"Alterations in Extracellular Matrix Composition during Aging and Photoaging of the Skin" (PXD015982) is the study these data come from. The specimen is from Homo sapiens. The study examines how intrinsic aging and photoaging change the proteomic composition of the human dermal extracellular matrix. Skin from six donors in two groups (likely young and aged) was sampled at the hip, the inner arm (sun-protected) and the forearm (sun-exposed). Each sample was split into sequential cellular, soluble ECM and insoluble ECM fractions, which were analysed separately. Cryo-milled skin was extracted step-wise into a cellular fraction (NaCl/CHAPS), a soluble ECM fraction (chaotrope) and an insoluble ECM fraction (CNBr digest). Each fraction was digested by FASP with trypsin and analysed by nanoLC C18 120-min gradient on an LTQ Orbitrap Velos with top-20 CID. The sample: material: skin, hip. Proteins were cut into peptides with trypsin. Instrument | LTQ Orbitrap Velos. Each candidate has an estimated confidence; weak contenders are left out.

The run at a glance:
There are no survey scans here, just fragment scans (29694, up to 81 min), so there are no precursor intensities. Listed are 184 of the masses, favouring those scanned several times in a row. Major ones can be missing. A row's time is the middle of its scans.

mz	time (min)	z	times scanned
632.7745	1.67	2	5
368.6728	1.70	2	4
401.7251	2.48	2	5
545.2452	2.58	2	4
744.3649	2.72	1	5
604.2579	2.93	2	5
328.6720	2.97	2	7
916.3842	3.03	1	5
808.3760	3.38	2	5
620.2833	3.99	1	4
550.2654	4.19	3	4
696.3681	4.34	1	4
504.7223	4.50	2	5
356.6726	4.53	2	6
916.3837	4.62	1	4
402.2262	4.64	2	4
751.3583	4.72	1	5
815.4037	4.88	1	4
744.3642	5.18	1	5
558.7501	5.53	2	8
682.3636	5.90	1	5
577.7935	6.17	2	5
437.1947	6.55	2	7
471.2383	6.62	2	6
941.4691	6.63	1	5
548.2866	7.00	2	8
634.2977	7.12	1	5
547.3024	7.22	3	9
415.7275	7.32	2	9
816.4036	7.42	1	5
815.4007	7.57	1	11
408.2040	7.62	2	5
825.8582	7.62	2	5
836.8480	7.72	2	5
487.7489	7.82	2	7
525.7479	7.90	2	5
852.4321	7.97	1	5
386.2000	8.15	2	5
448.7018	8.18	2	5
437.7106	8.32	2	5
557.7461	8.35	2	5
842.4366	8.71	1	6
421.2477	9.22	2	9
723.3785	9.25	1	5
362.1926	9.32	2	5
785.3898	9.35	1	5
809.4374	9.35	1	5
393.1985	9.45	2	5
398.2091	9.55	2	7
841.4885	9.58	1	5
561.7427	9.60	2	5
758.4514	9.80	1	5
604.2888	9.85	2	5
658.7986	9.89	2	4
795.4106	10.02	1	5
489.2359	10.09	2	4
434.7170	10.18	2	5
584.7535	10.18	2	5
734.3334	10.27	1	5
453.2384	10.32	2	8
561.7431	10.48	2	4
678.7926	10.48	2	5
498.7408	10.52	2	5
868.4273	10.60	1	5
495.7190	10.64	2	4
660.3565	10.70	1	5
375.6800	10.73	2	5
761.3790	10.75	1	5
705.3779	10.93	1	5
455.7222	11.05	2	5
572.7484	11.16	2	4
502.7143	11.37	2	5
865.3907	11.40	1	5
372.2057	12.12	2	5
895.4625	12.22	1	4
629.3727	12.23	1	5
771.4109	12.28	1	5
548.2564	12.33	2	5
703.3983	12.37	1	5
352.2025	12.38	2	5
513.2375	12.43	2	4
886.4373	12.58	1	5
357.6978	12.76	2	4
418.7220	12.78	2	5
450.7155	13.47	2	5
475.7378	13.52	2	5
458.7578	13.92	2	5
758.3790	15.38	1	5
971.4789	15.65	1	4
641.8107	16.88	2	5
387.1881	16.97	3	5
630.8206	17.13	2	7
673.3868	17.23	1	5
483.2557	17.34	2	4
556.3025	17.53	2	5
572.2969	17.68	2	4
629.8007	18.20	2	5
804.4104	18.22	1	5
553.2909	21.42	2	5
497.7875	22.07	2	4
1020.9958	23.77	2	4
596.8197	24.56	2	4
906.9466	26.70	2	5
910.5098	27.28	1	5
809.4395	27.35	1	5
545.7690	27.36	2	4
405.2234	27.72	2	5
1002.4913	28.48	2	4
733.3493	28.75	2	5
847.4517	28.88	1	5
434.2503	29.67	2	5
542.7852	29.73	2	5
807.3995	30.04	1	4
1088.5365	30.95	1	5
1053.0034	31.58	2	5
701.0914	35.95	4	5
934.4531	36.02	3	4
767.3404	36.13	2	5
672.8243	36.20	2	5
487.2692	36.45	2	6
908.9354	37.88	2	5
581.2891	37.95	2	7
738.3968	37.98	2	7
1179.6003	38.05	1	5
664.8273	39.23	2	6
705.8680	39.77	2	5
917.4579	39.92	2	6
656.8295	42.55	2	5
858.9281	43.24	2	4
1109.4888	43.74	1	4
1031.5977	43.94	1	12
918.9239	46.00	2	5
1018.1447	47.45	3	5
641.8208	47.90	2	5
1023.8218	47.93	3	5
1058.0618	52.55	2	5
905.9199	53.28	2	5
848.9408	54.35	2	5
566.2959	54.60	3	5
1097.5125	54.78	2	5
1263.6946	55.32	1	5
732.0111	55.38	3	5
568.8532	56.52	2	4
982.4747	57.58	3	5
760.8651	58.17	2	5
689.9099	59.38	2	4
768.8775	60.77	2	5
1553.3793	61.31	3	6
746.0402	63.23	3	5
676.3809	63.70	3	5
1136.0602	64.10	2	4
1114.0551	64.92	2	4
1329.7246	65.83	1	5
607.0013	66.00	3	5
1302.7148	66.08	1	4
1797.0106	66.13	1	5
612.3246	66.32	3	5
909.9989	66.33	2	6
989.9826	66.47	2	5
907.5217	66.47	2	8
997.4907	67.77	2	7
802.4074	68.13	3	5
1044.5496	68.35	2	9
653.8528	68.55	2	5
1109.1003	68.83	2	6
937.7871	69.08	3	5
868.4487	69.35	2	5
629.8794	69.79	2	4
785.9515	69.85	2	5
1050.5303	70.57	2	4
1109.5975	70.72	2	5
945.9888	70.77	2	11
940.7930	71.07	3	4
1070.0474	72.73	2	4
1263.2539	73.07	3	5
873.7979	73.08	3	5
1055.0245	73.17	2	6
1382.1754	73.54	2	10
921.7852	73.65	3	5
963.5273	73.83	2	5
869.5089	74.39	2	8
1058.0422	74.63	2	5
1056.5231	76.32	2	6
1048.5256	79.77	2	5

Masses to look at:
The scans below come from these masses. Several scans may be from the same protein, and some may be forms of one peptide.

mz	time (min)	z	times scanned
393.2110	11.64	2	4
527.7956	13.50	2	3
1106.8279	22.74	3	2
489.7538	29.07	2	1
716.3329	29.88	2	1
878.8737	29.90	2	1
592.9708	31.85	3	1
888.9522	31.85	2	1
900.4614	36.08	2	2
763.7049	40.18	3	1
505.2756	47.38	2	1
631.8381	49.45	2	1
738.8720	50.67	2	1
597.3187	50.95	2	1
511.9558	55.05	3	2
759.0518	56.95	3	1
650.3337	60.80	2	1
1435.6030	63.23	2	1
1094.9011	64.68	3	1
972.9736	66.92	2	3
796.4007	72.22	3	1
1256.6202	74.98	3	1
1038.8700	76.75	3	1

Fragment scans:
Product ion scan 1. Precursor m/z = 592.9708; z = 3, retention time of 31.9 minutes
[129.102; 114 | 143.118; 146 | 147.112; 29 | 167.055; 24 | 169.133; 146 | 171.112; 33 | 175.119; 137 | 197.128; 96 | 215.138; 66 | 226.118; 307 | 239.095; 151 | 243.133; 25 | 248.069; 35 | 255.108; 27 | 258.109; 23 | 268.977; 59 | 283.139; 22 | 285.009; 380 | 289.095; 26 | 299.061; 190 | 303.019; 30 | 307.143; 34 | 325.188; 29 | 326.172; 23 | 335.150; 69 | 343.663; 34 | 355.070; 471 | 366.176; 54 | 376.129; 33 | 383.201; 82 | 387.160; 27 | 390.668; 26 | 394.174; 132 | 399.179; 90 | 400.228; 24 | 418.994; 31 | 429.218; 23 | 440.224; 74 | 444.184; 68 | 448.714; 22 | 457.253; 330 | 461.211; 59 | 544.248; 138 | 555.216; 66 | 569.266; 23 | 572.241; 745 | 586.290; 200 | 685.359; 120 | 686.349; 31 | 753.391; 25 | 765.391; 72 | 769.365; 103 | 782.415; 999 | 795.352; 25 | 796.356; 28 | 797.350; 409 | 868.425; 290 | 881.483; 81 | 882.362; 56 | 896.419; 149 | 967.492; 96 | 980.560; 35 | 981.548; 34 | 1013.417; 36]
Peptide matches:
1) DRDGQPQVVPVEGPQR: 99%
Fragment ions: 175.119 (y1); 400.228 (y3); 457.253 (y4); 586.290 (y5); 685.359 (y6); 782.415 (y7); 881.483 (y8); 980.560 (y9); 753.391 (y14^2); 387.160 (b3); 444.184 (b4); 572.241 (b5); 335.150 (b6^2); 797.350 (b7); 399.179 (b7^2); 896.419 (b8); 448.714 (b8^2); 383.201 (y3-NH3); 440.224 (y4-NH3); 569.266 (y5-NH3); 765.391 (y7-NH3); 255.108 (b2-NH3); 555.216 (b5-NH3); 390.668 (b7-NH3^2); 544.248 (a5); 868.425 (a8); 169.133 (int. VP-CO); 197.128 (int. VP); 226.118 (int. QP); 283.139 (int. GQP); 325.188 (int. PQV); 326.172 (int. PVE)

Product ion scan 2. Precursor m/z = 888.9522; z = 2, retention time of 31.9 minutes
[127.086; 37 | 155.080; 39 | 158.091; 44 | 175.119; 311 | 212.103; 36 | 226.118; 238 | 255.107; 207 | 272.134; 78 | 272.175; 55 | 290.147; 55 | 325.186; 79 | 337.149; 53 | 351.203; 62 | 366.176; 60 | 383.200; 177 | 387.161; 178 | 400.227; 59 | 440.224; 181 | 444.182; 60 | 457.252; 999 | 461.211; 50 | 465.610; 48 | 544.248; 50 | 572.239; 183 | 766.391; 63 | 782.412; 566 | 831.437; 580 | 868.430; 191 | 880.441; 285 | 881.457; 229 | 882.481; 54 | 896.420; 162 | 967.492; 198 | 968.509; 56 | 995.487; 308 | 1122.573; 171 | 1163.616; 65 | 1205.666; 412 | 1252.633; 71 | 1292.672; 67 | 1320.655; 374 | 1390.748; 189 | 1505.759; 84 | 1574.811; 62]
Same neutral mass as scan 1, in a different charge state and at about the same time. The peaks in common include that scan's b3, b4, b5, b8, y1, y3, y4 and y7.
Peptide matches:
1) DRDGQPQVVPVEGPQR: 99%
Fragment ions: 175.119 (y1); 400.227 (y3); 457.252 (y4); 782.412 (y7); 1205.666 (y11); 1390.748 (y13); 1505.759 (y14); 831.437 (y15^2); 272.134 (b2); 387.161 (b3); 444.182 (b4); 572.239 (b5); 896.420 (b8); 995.487 (b9); 1320.655 (b12); 158.091 (y1-NH3); 383.200 (y3-NH3); 440.224 (y4-NH3); 255.107 (b2-NH3); 544.248 (a5); 868.430 (a8); 967.492 (a9); 880.441 (p-NH3^2); 127.086 (int. GP-CO); 155.080 (int. GP); 226.118 (int. QP); 325.186 (int. PQV)

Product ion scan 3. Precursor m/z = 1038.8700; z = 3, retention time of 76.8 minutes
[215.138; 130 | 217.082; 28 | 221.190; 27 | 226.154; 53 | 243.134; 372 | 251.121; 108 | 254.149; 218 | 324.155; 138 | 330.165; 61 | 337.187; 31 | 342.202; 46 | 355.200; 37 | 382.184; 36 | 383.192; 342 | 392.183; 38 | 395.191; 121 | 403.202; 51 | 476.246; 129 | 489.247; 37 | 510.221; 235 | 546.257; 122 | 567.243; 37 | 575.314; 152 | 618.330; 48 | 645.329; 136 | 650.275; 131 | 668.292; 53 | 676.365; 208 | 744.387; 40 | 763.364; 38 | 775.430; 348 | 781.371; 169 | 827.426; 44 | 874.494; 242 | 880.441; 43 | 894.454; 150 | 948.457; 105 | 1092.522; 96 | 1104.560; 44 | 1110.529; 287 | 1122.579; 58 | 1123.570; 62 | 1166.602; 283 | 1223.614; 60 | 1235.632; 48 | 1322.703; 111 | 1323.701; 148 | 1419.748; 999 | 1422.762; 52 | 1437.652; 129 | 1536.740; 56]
Peptide matches:
1) LEVPPEADGTLLTDLMPGVEYVVTVTAER: 90%
Fragment ions: 476.246 (y4); 575.314 (y5); 676.365 (y6); 775.430 (y7); 874.494 (y8); 1166.602 (y10); 1322.703 (y12); 1419.748 (y13); 243.134 (b2); 342.202 (b3); 1104.560 (b11-H2O); 215.138 (a2); 217.082 (int. TD); 254.149 (int. PGV); 324.155 (int. PPE); 330.165 (int. LTD); 383.192 (int. PGVE); 392.183 (int. VEY); 395.191 (int. PPEA); 510.221 (int. PPEAD); 546.257 (int. PGVEY); 567.243 (int. PPEADG); 1323.701 (y12+i)

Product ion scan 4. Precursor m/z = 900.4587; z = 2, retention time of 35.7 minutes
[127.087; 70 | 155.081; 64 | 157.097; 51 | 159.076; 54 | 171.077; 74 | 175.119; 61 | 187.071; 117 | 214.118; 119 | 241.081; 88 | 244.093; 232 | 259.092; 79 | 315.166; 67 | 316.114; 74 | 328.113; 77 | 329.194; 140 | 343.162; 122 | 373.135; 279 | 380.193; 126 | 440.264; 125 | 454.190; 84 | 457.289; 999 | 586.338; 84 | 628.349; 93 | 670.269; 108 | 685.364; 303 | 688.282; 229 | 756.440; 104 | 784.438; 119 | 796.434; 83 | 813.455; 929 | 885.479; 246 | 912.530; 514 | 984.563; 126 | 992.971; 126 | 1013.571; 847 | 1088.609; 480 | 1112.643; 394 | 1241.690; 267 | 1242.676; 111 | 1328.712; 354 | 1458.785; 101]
Peptide matches:
1) VGGEESEVTVGGLEPGRK: 99%
Fragment ions: 457.289 (y4); 586.338 (y5); 756.440 (y7); 813.455 (y8); 912.530 (y9); 1013.571 (y10); 1112.643 (y11); 1241.690 (y12); 1328.712 (y13); 157.097 (b2); 214.118 (b3); 343.162 (b4); 688.282 (b7); 440.264 (y4-NH3); 796.434 (y8-NH3); 454.190 (b5-H2O); 670.269 (b7-H2O); 315.166 (a4); 127.087 (int. PG-CO); 155.081 (int. PG); 159.076 (int. GE-CO); 187.071 (int. GE); 241.081 (int. EE-H2O); 244.093 (int. GGE); 259.092 (int. EE); 316.114 (int. GEE); 373.135 (int. GGEE)

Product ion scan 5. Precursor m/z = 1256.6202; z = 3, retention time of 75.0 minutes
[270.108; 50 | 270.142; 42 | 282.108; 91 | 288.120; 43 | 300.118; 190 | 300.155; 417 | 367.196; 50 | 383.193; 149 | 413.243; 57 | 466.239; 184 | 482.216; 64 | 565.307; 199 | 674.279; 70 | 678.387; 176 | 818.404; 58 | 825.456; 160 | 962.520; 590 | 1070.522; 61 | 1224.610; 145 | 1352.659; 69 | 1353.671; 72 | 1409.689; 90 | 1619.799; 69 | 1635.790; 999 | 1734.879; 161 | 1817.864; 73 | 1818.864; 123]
Peptide matches:
1) LGELTVTDATPDSLSLSWM[+15.9949]VPEGQFDHFLVQYR: 90%
Fragment ions: 466.239 (y3); 565.307 (y4); 678.387 (y5); 825.456 (y6); 962.520 (y7); 1224.610 (y9); 1352.659 (y10); 1409.689 (y11); 1635.790 (y13); 818.404 (y13^2); 1734.879 (y14); 300.155 (b3); 413.243 (b4); 1818.864 (y32-H2O^2); 270.108 (int. TDA-H2O); 270.142 (int. ATP); 282.108 (int. PDS-H2O); 288.120 (int. TDA); 300.118 (int. PDS); 383.193 (int. VPEG); 674.279 (int. PEGQFD); 1353.671 (y10+i)

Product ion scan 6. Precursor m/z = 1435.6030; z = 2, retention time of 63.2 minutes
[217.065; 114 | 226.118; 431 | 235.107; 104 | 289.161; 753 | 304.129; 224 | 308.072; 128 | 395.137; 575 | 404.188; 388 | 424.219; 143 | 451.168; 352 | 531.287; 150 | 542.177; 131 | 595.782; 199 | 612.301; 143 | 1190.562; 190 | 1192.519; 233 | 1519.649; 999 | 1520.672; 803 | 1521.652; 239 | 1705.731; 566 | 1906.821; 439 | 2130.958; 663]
Peptide matches:
1) YAC[+57.0215]M[+15.9949]PTPQSLGEPTEC[+57.0215]WWEEINR: 80%
2) YAC[+57.0215]MP[+15.9949]TPQSLGEPTEC[+57.0215]WWEEINR: 5%
Same sequence; the site is what is uncertain.
Fragment ions for the leading candidate: 289.161 (y2); 531.287 (y4); 1192.519 (y8); 1519.649 (y11); 1705.731 (y13); 2130.958 (y17); 235.107 (b2); 395.137 (b3); 542.177 (b4); 226.118 (int. PQ); 308.072 (int. C[+57.0215]M[+15.9949]); 424.219 (int. PTPQ); 612.301 (int. PQSLGE)

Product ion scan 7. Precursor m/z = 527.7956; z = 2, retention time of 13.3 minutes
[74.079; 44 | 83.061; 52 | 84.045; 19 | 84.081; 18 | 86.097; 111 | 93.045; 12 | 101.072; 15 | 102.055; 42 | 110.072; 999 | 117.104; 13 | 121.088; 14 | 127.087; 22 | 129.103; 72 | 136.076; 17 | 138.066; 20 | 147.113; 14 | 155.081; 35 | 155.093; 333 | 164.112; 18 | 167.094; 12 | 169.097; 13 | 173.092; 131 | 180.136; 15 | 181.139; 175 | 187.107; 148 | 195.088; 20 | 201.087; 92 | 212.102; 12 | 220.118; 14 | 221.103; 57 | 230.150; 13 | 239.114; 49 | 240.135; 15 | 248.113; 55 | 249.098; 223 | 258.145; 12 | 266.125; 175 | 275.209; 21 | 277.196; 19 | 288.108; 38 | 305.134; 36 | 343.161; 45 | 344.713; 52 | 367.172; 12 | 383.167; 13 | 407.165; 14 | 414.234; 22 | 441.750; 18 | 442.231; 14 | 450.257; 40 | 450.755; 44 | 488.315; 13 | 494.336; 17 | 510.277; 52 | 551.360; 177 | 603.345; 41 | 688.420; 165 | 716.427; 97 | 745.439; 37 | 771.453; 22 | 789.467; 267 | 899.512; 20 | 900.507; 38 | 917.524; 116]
Peptide matches:
1) HQTHGSLLR[+6.0201]: 99%
Fragment ions: 181.139 (y1); 494.336 (y4); 551.360 (y5); 688.420 (y6); 344.713 (y6^2); 789.467 (y7); 917.524 (y8); 266.125 (b2); 367.172 (b3); 164.112 (y1-NH3); 277.196 (y2-NH3); 771.453 (y7-H2O); 899.512 (y8-H2O); 450.257 (y8-H2O^2); 450.755 (y8-NH3^2); 248.113 (b2-H2O); 249.098 (b2-NH3); 167.094 (int. HG-CO); 195.088 (int. HG); 221.103 (int. TH-H2O); 239.114 (int. TH); 240.135 (int. GSL-H2O); 258.145 (int. GSL); 383.167 (int. THGS); 84.045 (immonium Q-NH3); 86.097 (immonium L/I); 101.072 (immonium Q); 110.072 (immonium H)

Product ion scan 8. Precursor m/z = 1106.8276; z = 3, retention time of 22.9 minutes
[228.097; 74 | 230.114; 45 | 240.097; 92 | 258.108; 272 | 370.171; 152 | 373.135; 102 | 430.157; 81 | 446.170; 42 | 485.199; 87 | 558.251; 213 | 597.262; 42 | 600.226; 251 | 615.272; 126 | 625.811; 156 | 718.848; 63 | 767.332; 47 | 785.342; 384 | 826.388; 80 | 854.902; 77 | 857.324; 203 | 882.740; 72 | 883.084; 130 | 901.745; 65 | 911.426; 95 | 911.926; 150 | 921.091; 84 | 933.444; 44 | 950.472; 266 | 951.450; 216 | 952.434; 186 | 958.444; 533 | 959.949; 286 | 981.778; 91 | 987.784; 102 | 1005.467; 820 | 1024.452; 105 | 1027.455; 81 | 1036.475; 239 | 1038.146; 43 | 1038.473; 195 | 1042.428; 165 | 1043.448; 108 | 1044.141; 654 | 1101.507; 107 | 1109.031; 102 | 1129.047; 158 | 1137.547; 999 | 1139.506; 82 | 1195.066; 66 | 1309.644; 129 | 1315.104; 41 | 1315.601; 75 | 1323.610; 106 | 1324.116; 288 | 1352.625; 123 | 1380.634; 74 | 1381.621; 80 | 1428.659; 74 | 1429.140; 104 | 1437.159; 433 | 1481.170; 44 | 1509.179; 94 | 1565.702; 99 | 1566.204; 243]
Peptide matches:
1) GMP[+15.9949]GSP[+15.9949]GGP[+15.9949]GSDGKP[+15.9949]GPP[+15.9949]GSQGESGRP[+15.9949]GPP[+15.9949]GPSGPR: 40%
Fragment ions: 950.472 (y10); 625.811 (y13^2); 718.848 (y15^2); 826.388 (y17^2); 854.902 (y18^2); 911.426 (y19^2); 959.949 (y20^2); 1109.031 (y23^2); 1137.547 (y24^2); 1195.066 (y25^2); 1323.610 (y28^2); 1380.634 (y30^2); 1437.159 (y31^2); 1509.179 (y33^2); 1565.702 (y34^2); 1044.141 (y34^3); 446.170 (b5); 933.444 (y10-NH3); 951.450 (y20-NH3^2); 1036.475 (y22-NH3^2); 1129.047 (y24-NH3^2); 1315.104 (y28-NH3^2); 1428.659 (y31-NH3^2); 228.097 (int. P[+15.9949]GG); 240.097 (int. P[+15.9949]GS-H2O); 258.108 (int. P[+15.9949]GS); 373.135 (int. P[+15.9949]GSD); 430.157 (int. P[+15.9949]GSDG); 485.199 (int. P[+15.9949]GSP[+15.9949]GG); 558.251 (int. P[+15.9949]GSDGK); 911.926 (y19^2+i); 1315.601 (y28-NH3^2+i); 1324.116 (y28^2+i); 1566.204 (y34^2+i)

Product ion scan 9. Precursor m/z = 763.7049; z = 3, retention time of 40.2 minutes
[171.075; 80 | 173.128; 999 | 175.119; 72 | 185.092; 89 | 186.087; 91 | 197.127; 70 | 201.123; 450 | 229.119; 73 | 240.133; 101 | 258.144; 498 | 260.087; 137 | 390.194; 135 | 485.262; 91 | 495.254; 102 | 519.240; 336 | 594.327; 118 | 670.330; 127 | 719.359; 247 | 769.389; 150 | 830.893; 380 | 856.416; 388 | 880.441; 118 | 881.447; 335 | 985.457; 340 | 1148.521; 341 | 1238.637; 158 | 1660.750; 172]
Peptide matches:
1) TVGAGVGSPSSQLYEHTVEGGEK: 90%
Fragment ions: 390.194 (y4); 519.240 (y5); 719.359 (y7); 856.416 (y8); 985.457 (y9); 1148.521 (y10); 830.893 (y15^2); 201.123 (b2); 258.144 (b3); 240.133 (b3-H2O); 173.128 (a2); 185.092 (int. SP); 186.087 (int. GAG); 229.119 (int. VE)

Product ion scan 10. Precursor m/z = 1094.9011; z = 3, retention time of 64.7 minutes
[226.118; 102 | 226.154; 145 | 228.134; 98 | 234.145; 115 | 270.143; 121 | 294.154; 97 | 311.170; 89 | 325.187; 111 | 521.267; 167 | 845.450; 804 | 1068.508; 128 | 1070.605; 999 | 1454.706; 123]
Peptide matches:
1) TSVQTVVVGHAVEFEC[+57.0215]LALGDPKPQVTWSK: 60%
Fragment ions: 234.145 (y2); 521.267 (y4); 845.450 (y7); 1070.605 (y9); 270.143 (b3-H2O); 226.118 (int. PQ); 226.154 (int. PK); 228.134 (int. VQ); 294.154 (int. VGH); 325.187 (int. PQV)

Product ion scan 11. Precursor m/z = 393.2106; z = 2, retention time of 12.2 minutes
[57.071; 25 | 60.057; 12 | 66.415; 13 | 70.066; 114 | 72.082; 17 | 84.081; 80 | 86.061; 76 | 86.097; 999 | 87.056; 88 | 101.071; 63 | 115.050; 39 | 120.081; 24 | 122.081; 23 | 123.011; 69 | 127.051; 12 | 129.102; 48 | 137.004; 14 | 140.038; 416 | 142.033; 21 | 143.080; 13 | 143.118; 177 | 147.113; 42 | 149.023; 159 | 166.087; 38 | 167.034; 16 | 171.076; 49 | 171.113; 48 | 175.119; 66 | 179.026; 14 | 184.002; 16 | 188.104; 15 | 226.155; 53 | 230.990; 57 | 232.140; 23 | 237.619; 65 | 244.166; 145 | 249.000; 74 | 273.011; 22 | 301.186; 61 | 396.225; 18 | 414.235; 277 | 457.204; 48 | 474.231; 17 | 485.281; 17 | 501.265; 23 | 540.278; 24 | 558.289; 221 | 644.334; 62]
Peptide matches:
1) GGLGSP[+15.9949]GPK: 90%
Fragment ions: 147.113 (y1); 244.166 (y2); 301.186 (y3); 414.235 (y4); 501.265 (y5); 558.289 (y6); 115.050 (b2); 129.102 (y1-H2O); 226.155 (y2-H2O); 396.225 (y4-H2O); 540.278 (y6-H2O); 87.056 (a2); 143.080 (int. P[+15.9949]G-CO); 143.118 (int. GL-CO); 171.076 (int. P[+15.9949]G); 171.113 (int. GL); 70.066 (immonium P); 84.081 (immonium K-NH3); 86.097 (immonium L/I)

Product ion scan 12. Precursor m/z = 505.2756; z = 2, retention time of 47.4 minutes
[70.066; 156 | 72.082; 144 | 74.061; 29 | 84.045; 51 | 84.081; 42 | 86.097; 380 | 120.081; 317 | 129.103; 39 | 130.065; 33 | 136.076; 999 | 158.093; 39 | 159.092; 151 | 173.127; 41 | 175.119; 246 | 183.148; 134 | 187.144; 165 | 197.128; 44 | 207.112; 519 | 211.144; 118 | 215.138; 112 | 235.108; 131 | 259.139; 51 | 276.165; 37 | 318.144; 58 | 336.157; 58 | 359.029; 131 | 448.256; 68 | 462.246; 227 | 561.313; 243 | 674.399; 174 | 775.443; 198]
Peptide matches:
1) AYTLVWTR: 99%
Fragment ions: 175.119 (y1); 276.165 (y2); 462.246 (y3); 561.313 (y4); 674.399 (y5); 775.443 (y6); 235.108 (b2); 336.157 (b3); 158.093 (y1-NH3); 259.139 (y2-NH3); 318.144 (b3-H2O); 207.112 (a2); 187.144 (int. TL-CO); 197.128 (int. TL-H2O); 215.138 (int. TL); 72.082 (immonium V); 74.061 (immonium T); 86.097 (immonium L/I); 136.076 (immonium Y); 159.092 (immonium W)

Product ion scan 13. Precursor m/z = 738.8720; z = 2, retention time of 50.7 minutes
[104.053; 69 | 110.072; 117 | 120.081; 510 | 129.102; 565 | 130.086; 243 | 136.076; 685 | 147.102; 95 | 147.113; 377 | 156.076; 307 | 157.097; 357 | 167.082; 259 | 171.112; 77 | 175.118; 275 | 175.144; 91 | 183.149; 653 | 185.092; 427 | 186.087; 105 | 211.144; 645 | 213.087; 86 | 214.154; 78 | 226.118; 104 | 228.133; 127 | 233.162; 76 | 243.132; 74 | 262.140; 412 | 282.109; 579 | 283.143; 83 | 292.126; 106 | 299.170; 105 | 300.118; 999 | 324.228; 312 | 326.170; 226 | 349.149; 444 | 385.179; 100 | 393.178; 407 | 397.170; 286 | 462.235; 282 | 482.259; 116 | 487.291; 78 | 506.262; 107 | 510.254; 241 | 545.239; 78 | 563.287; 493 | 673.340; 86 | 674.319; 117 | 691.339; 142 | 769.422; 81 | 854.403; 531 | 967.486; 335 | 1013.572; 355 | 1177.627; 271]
Peptide matches:
1) PSDPIIYQGIMDK: 99%
Fragment ions: 147.113 (y1); 262.140 (y2); 393.178 (y3); 506.262 (y4); 563.287 (y5); 691.339 (y6); 854.403 (y7); 967.486 (y8); 1177.627 (y10); 185.092 (b2); 300.118 (b3); 397.170 (b4); 510.254 (b5); 129.102 (y1-H2O); 130.086 (y1-NH3); 673.340 (y6-H2O); 674.319 (y6-NH3); 167.082 (b2-H2O); 282.109 (b3-H2O); 157.097 (a2); 482.259 (a5); 171.112 (int. GI); 183.149 (int. PI-CO); 186.087 (int. QG); 211.144 (int. PI); 213.087 (int. DP); 292.126 (int. YQ); 299.170 (int. QGI); 324.228 (int. PII); 326.170 (int. DPI); 349.149 (int. YQG); 462.235 (int. IYQG); 487.291 (int. PIIY); 104.053 (immonium M); 136.076 (immonium Y)

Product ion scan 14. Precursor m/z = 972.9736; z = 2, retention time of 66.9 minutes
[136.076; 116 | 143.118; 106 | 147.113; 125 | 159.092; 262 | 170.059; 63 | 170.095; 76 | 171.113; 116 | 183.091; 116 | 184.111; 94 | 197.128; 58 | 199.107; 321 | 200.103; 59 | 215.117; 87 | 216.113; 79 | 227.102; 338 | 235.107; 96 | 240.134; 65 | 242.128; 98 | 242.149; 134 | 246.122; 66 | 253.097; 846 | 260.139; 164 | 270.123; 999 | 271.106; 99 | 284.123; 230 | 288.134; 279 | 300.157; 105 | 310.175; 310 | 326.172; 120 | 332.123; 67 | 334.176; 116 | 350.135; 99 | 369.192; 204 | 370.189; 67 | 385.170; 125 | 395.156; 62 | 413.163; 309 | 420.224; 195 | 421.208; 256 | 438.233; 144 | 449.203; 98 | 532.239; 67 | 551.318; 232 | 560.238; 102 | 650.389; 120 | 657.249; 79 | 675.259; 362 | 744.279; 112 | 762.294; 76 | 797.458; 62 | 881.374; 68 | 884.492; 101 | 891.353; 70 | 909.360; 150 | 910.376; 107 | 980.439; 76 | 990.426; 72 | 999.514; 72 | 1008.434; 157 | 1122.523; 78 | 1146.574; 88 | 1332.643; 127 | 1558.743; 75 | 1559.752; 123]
Peptide matches:
1) WTVPEGEFDSFVIQYK: 99%
Fragment ions: 147.113 (y1); 310.175 (y2); 438.233 (y3); 551.318 (y4); 650.389 (y5); 797.458 (y6); 884.492 (y7); 999.514 (y8); 1146.574 (y9); 1332.643 (y11); 1558.743 (y13); 288.134 (b2); 420.224 (y3-H2O); 421.208 (y3-NH3); 270.123 (b2-H2O); 369.192 (b3-H2O); 260.139 (a2); 284.123 (int. PEG); 326.172 (int. VPE); 332.123 (int. FDS-H2O); 334.176 (int. SFV); 350.135 (int. FDS); 413.163 (int. PEGE); 449.203 (int. DSFV); 560.238 (int. PEGEF); 675.259 (int. PEGEFD); 136.076 (immonium Y); 159.092 (immonium W); 1559.752 (y13+i)

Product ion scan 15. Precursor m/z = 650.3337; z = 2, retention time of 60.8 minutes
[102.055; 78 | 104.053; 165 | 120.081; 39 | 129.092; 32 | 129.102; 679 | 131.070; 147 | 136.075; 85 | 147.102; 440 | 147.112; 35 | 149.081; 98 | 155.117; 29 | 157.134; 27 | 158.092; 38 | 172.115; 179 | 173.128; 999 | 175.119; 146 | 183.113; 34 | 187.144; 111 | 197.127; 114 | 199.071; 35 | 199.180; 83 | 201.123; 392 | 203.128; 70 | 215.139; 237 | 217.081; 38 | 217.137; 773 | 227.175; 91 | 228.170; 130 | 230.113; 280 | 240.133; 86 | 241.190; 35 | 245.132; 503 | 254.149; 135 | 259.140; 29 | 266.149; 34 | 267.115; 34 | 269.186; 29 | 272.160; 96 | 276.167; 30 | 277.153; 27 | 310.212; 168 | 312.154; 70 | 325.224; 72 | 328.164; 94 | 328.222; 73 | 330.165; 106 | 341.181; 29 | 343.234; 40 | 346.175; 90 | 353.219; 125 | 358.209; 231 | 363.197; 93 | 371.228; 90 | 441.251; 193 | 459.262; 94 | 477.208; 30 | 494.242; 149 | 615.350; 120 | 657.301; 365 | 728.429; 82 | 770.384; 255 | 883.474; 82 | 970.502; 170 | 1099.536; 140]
Peptide matches:
1) SLESLIYMSTR: 99%
Fragment ions: 175.119 (y1); 276.167 (y2); 363.197 (y3); 494.242 (y4); 657.301 (y5); 770.384 (y6); 883.474 (y7); 970.502 (y8); 1099.536 (y9); 201.123 (b2); 330.165 (b3); 158.092 (y1-NH3); 259.140 (y2-NH3); 346.175 (y3-NH3); 477.208 (y4-NH3); 183.113 (b2-H2O); 312.154 (b3-H2O); 173.128 (a2); 102.055 (immonium E); 104.053 (immonium M); 136.075 (immonium Y)

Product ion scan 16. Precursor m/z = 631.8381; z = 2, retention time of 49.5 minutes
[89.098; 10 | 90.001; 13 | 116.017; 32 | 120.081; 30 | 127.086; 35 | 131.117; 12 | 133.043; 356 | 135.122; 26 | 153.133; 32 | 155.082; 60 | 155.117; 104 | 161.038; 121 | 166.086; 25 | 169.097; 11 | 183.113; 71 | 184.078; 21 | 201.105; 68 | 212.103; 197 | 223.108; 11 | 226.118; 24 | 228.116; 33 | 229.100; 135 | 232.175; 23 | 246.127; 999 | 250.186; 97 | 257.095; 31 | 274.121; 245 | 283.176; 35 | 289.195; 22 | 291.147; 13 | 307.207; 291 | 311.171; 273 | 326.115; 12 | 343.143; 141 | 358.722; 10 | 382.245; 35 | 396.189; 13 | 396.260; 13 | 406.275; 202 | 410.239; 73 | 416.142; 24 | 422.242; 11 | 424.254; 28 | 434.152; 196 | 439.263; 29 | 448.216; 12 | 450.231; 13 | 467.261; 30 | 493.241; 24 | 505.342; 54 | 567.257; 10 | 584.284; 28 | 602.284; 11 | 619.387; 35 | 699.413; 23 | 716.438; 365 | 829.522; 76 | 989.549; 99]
Peptide matches:
1) C[+57.0215]LC[+57.0215]LPNVVGPK[+6.0201]: 99%
Fragment ions: 153.133 (y1); 250.186 (y2); 307.207 (y3); 406.275 (y4); 505.342 (y5); 619.387 (y6); 716.438 (y7); 358.722 (y7^2); 829.522 (y8); 989.549 (y9); 274.121 (b2); 434.152 (b3); 135.122 (y1-H2O); 232.175 (y2-H2O); 289.195 (y3-H2O); 699.413 (y7-NH3); 416.142 (b3-H2O); 133.043 (a1); 246.127 (a2); 127.086 (int. GP-CO); 155.082 (int. GP); 212.103 (int. PN); 311.171 (int. PNV); 410.239 (int. PNVV); 424.254 (int. LPNV); 467.261 (int. PNVVG)

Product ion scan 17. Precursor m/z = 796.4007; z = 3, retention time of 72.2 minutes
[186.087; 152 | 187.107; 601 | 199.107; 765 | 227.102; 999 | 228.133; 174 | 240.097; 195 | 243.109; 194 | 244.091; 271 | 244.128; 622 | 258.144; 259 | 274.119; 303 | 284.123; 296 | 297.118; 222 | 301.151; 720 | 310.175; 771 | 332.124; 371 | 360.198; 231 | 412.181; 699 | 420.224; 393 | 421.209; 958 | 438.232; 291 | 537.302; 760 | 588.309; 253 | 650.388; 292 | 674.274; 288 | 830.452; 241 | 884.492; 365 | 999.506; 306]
Peptide matches:
1) SVGLSWTVPEGQFDSFIVQYK: 90%
Fragment ions: 310.175 (y2); 438.232 (y3); 537.302 (y4); 650.388 (y5); 884.492 (y7); 999.506 (y8); 187.107 (b2); 244.128 (b3); 420.224 (y3-H2O); 421.209 (y3-NH3); 186.087 (int. GQ); 199.107 (int. PE-CO); 227.102 (int. PE); 228.133 (int. VQ); 258.144 (int. GLS); 274.119 (int. SW); 284.123 (int. PEG); 412.181 (int. PEGQ); 674.274 (int. PEGQFD)

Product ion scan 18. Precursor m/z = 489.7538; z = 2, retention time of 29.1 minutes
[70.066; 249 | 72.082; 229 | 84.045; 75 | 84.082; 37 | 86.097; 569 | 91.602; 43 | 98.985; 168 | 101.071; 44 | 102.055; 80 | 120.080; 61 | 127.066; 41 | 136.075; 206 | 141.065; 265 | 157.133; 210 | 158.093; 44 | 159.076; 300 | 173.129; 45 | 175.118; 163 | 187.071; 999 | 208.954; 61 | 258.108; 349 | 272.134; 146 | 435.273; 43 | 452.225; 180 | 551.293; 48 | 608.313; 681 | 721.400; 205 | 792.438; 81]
Peptide matches:
1) GEALGVYNR: 99%
Fragment ions: 175.118 (y1); 452.225 (y3); 551.293 (y4); 608.313 (y5); 721.400 (y6); 792.438 (y7); 187.071 (b2); 258.108 (b3); 158.093 (y1-NH3); 272.134 (y2-NH3); 159.076 (a2); 72.082 (immonium V); 84.045 (immonium E-H2O); 86.097 (immonium L/I); 102.055 (immonium E); 136.075 (immonium Y)

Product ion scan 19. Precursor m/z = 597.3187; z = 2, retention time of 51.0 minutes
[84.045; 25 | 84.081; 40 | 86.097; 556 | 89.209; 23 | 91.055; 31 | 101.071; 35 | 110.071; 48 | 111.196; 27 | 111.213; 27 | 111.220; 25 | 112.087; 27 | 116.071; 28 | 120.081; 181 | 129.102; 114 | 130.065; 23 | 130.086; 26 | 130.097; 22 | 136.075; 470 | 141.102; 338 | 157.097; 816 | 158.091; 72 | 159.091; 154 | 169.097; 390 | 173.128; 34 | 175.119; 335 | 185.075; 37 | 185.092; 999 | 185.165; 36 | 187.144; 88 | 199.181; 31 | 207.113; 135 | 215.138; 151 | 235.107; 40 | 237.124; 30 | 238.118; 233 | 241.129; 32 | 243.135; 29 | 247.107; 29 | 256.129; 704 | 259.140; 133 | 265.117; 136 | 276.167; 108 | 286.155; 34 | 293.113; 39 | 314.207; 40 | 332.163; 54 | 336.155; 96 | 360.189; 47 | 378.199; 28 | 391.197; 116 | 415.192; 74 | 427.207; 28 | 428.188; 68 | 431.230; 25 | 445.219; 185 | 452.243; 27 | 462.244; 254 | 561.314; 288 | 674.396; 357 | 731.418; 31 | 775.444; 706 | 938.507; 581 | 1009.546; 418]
Compared with scan 12, this peptide measures about 184.09 Da heavier. The peaks in common include that scan's y1, y2, y3, y4, y5 and y6.
Peptide matches:
1) SPAYTLVWTR: 99%
Fragment ions: 175.119 (y1); 276.167 (y2); 462.244 (y3); 561.314 (y4); 674.396 (y5); 775.444 (y6); 938.507 (y7); 1009.546 (y8); 185.092 (b2); 256.129 (b3); 158.091 (y1-NH3); 259.140 (y2-NH3); 445.219 (y3-NH3); 238.118 (b3-H2O); 157.097 (a2); 141.102 (int. PA-CO); 169.097 (int. PA); 187.144 (int. TL-CO); 207.113 (int. AY-CO); 215.138 (int. TL); 235.107 (int. AY); 237.124 (int. YT-CO); 247.107 (int. YT-H2O); 265.117 (int. YT); 286.155 (int. VW); 314.207 (int. TLV); 332.163 (int. PAY); 336.155 (int. AYT); 360.189 (int. YTL-H2O); 378.199 (int. YTL); 86.097 (immonium L/I); 112.087 (immonium R-NH3); 136.075 (immonium Y); 159.091 (immonium W)

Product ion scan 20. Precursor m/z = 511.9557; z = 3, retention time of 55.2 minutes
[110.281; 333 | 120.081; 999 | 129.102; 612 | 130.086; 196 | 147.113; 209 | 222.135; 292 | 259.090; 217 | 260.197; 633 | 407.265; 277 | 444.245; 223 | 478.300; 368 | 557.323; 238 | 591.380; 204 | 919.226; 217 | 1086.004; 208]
Peptide matches:
1) KVESLQEEIAFLK: 99%
Fragment ions: 147.113 (y1); 260.197 (y2); 407.265 (y3); 478.300 (y4); 591.380 (y5); 444.245 (b4); 557.323 (b5); 129.102 (y1-H2O); 130.086 (y1-NH3); 259.090 (int. EE); 120.081 (immonium F)

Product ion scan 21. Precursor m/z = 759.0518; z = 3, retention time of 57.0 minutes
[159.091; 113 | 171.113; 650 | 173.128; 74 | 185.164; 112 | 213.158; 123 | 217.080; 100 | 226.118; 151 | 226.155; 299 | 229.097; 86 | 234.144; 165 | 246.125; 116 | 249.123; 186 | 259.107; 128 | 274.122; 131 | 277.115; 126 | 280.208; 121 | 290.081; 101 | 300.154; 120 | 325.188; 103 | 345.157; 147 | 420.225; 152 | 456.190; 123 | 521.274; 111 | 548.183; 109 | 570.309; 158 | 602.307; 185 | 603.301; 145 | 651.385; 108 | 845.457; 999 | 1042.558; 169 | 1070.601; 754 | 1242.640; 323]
Peptide matches:
1) AVEFEC[+57.0215]LALGDPKPQVTWSK: 90%
Fragment ions: 234.144 (y2); 420.225 (y3); 521.274 (y4); 845.457 (y7); 1070.601 (y9); 1242.640 (y11); 171.113 (b2); 300.154 (b3); 226.118 (int. PQ); 226.155 (int. PK); 246.125 (int. C[+57.0215]L-CO); 274.122 (int. C[+57.0215]L); 290.081 (int. EC[+57.0215]); 325.188 (int. PQV); 345.157 (int. C[+57.0215]LA); 651.385 (int. PKPQVT); 159.091 (immonium W)

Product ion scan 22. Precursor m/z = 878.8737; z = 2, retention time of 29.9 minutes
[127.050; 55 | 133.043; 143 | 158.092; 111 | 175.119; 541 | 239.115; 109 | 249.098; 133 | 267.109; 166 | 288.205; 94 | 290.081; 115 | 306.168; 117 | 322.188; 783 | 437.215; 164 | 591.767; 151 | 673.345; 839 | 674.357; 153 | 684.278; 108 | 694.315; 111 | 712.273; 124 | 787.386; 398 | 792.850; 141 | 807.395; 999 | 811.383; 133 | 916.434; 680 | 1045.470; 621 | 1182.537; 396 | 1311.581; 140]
Peptide matches:
1) GDLC[+57.0215]EHEENPC[+57.0215]QLR: 99%
Fragment ions: 175.119 (y1); 288.205 (y2); 673.345 (y5); 787.386 (y6); 916.434 (y7); 1045.470 (y8); 1182.537 (y9); 591.767 (y9^2); 1311.581 (y10); 792.850 (y12^2); 712.273 (b6); 158.092 (y1-NH3); 684.278 (a6); 239.115 (int. EH-CO); 249.098 (int. EH-H2O); 267.109 (int. EH); 290.081 (int. C[+57.0215]E); 133.043 (immonium C(cam))

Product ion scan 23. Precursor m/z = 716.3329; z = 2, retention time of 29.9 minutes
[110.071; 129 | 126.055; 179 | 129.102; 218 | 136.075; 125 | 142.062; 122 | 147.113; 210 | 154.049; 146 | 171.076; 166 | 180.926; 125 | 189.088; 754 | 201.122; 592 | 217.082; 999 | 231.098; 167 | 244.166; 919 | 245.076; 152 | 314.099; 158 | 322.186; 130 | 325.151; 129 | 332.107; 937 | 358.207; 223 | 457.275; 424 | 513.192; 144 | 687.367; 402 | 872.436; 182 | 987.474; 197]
Peptide matches:
1) SEDLDNATEVNPK: 99%
Fragment ions: 147.113 (y1); 244.166 (y2); 358.207 (y3); 457.275 (y4); 687.367 (y6); 872.436 (y8); 987.474 (y9); 217.082 (b2); 332.107 (b3); 129.102 (y1-H2O); 314.099 (b3-H2O); 189.088 (a2); 231.098 (int. TE); 245.076 (int. ED)

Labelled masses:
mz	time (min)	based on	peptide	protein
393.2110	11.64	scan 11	GGLGSP[+15.9949]GPK	COL3A1
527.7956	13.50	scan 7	HQTHGSLLR[+6.0201]	HSPG2
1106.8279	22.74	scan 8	GMP[+15.9949]GSP[+15.9949]GGP[+15.9949]GSDGKP[+15.9949]GPP[+15.9949]GSQGESGRP[+15.9949]GPP[+15.9949]GPSGPR (only a guess)	COL3A1, if the peptide is right
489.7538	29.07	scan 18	GEALGVYNR	ASPRV1
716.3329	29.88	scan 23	SEDLDNATEVNPK	SCEL
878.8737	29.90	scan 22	GDLC[+57.0215]EHEENPC[+57.0215]QLR	HSPG2
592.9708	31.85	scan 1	DRDGQPQVVPVEGPQR	TNXB
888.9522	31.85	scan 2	DRDGQPQVVPVEGPQR	TNXB
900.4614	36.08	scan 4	VGGEESEVTVGGLEPGRK	TNXB
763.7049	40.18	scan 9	TVGAGVGSPSSQLYEHTVEGGEK	TNXB
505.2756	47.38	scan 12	AYTLVWTR	HSPG2
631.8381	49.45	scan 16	C[+57.0215]LC[+57.0215]LPNVVGPK[+6.0201]	LAMB3
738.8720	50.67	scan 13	PSDPIIYQGIMDK	TNXB
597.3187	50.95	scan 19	SPAYTLVWTR	HSPG2
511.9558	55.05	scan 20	KVESLQEEIAFLK	VIM
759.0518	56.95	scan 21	AVEFEC[+57.0215]LALGDPKPQVTWSK	HSPG2
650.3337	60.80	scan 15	SLESLIYMSTR	SCEL
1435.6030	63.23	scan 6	YAC[+57.0215]M[+15.9949]PTPQSLGEPTEC[+57.0215]WWEEINR (site uncertain)	DPT
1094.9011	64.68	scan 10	TSVQTVVVGHAVEFEC[+57.0215]LALGDPKPQVTWSK (uncertain)	HSPG2, if the peptide is right
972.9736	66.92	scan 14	WTVPEGEFDSFVIQYK	TNXB
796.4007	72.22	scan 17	SVGLSWTVPEGQFDSFIVQYK	TNXB
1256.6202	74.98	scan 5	LGELTVTDATPDSLSLSWM[+15.9949]VPEGQFDHFLVQYR	TNXB
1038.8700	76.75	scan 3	LEVPPEADGTLLTDLMPGVEYVVTVTAER	TNXB

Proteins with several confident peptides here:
- Scans 1, 2, 3, 4, 5, 9, 13, 14 and 17: 8 peptides of Tenascin-X (TNXB, P22105). These scans cover residues 47-69, 884-912, 1039-1051, 1082-1113, 1489-1509, 2141-2158 and 2847-2879 of its 4244 residues.
- Scans 7, 12, 19, 21 and 22: 5 peptides of Basement membrane-specific heparan sulfate proteoglycan core protein (HSPG2, P98160). These scans cover residues 1799-1808, 2196-2204, 3505-3524 and 4137-4150 of its 4391 residues. Scan 10 may belong here too.
- Scans 15 and 23: 2 peptides of Sciellin (SCEL, O95171). These scans cover residues 289-299 and 347-359 of its 688 residues.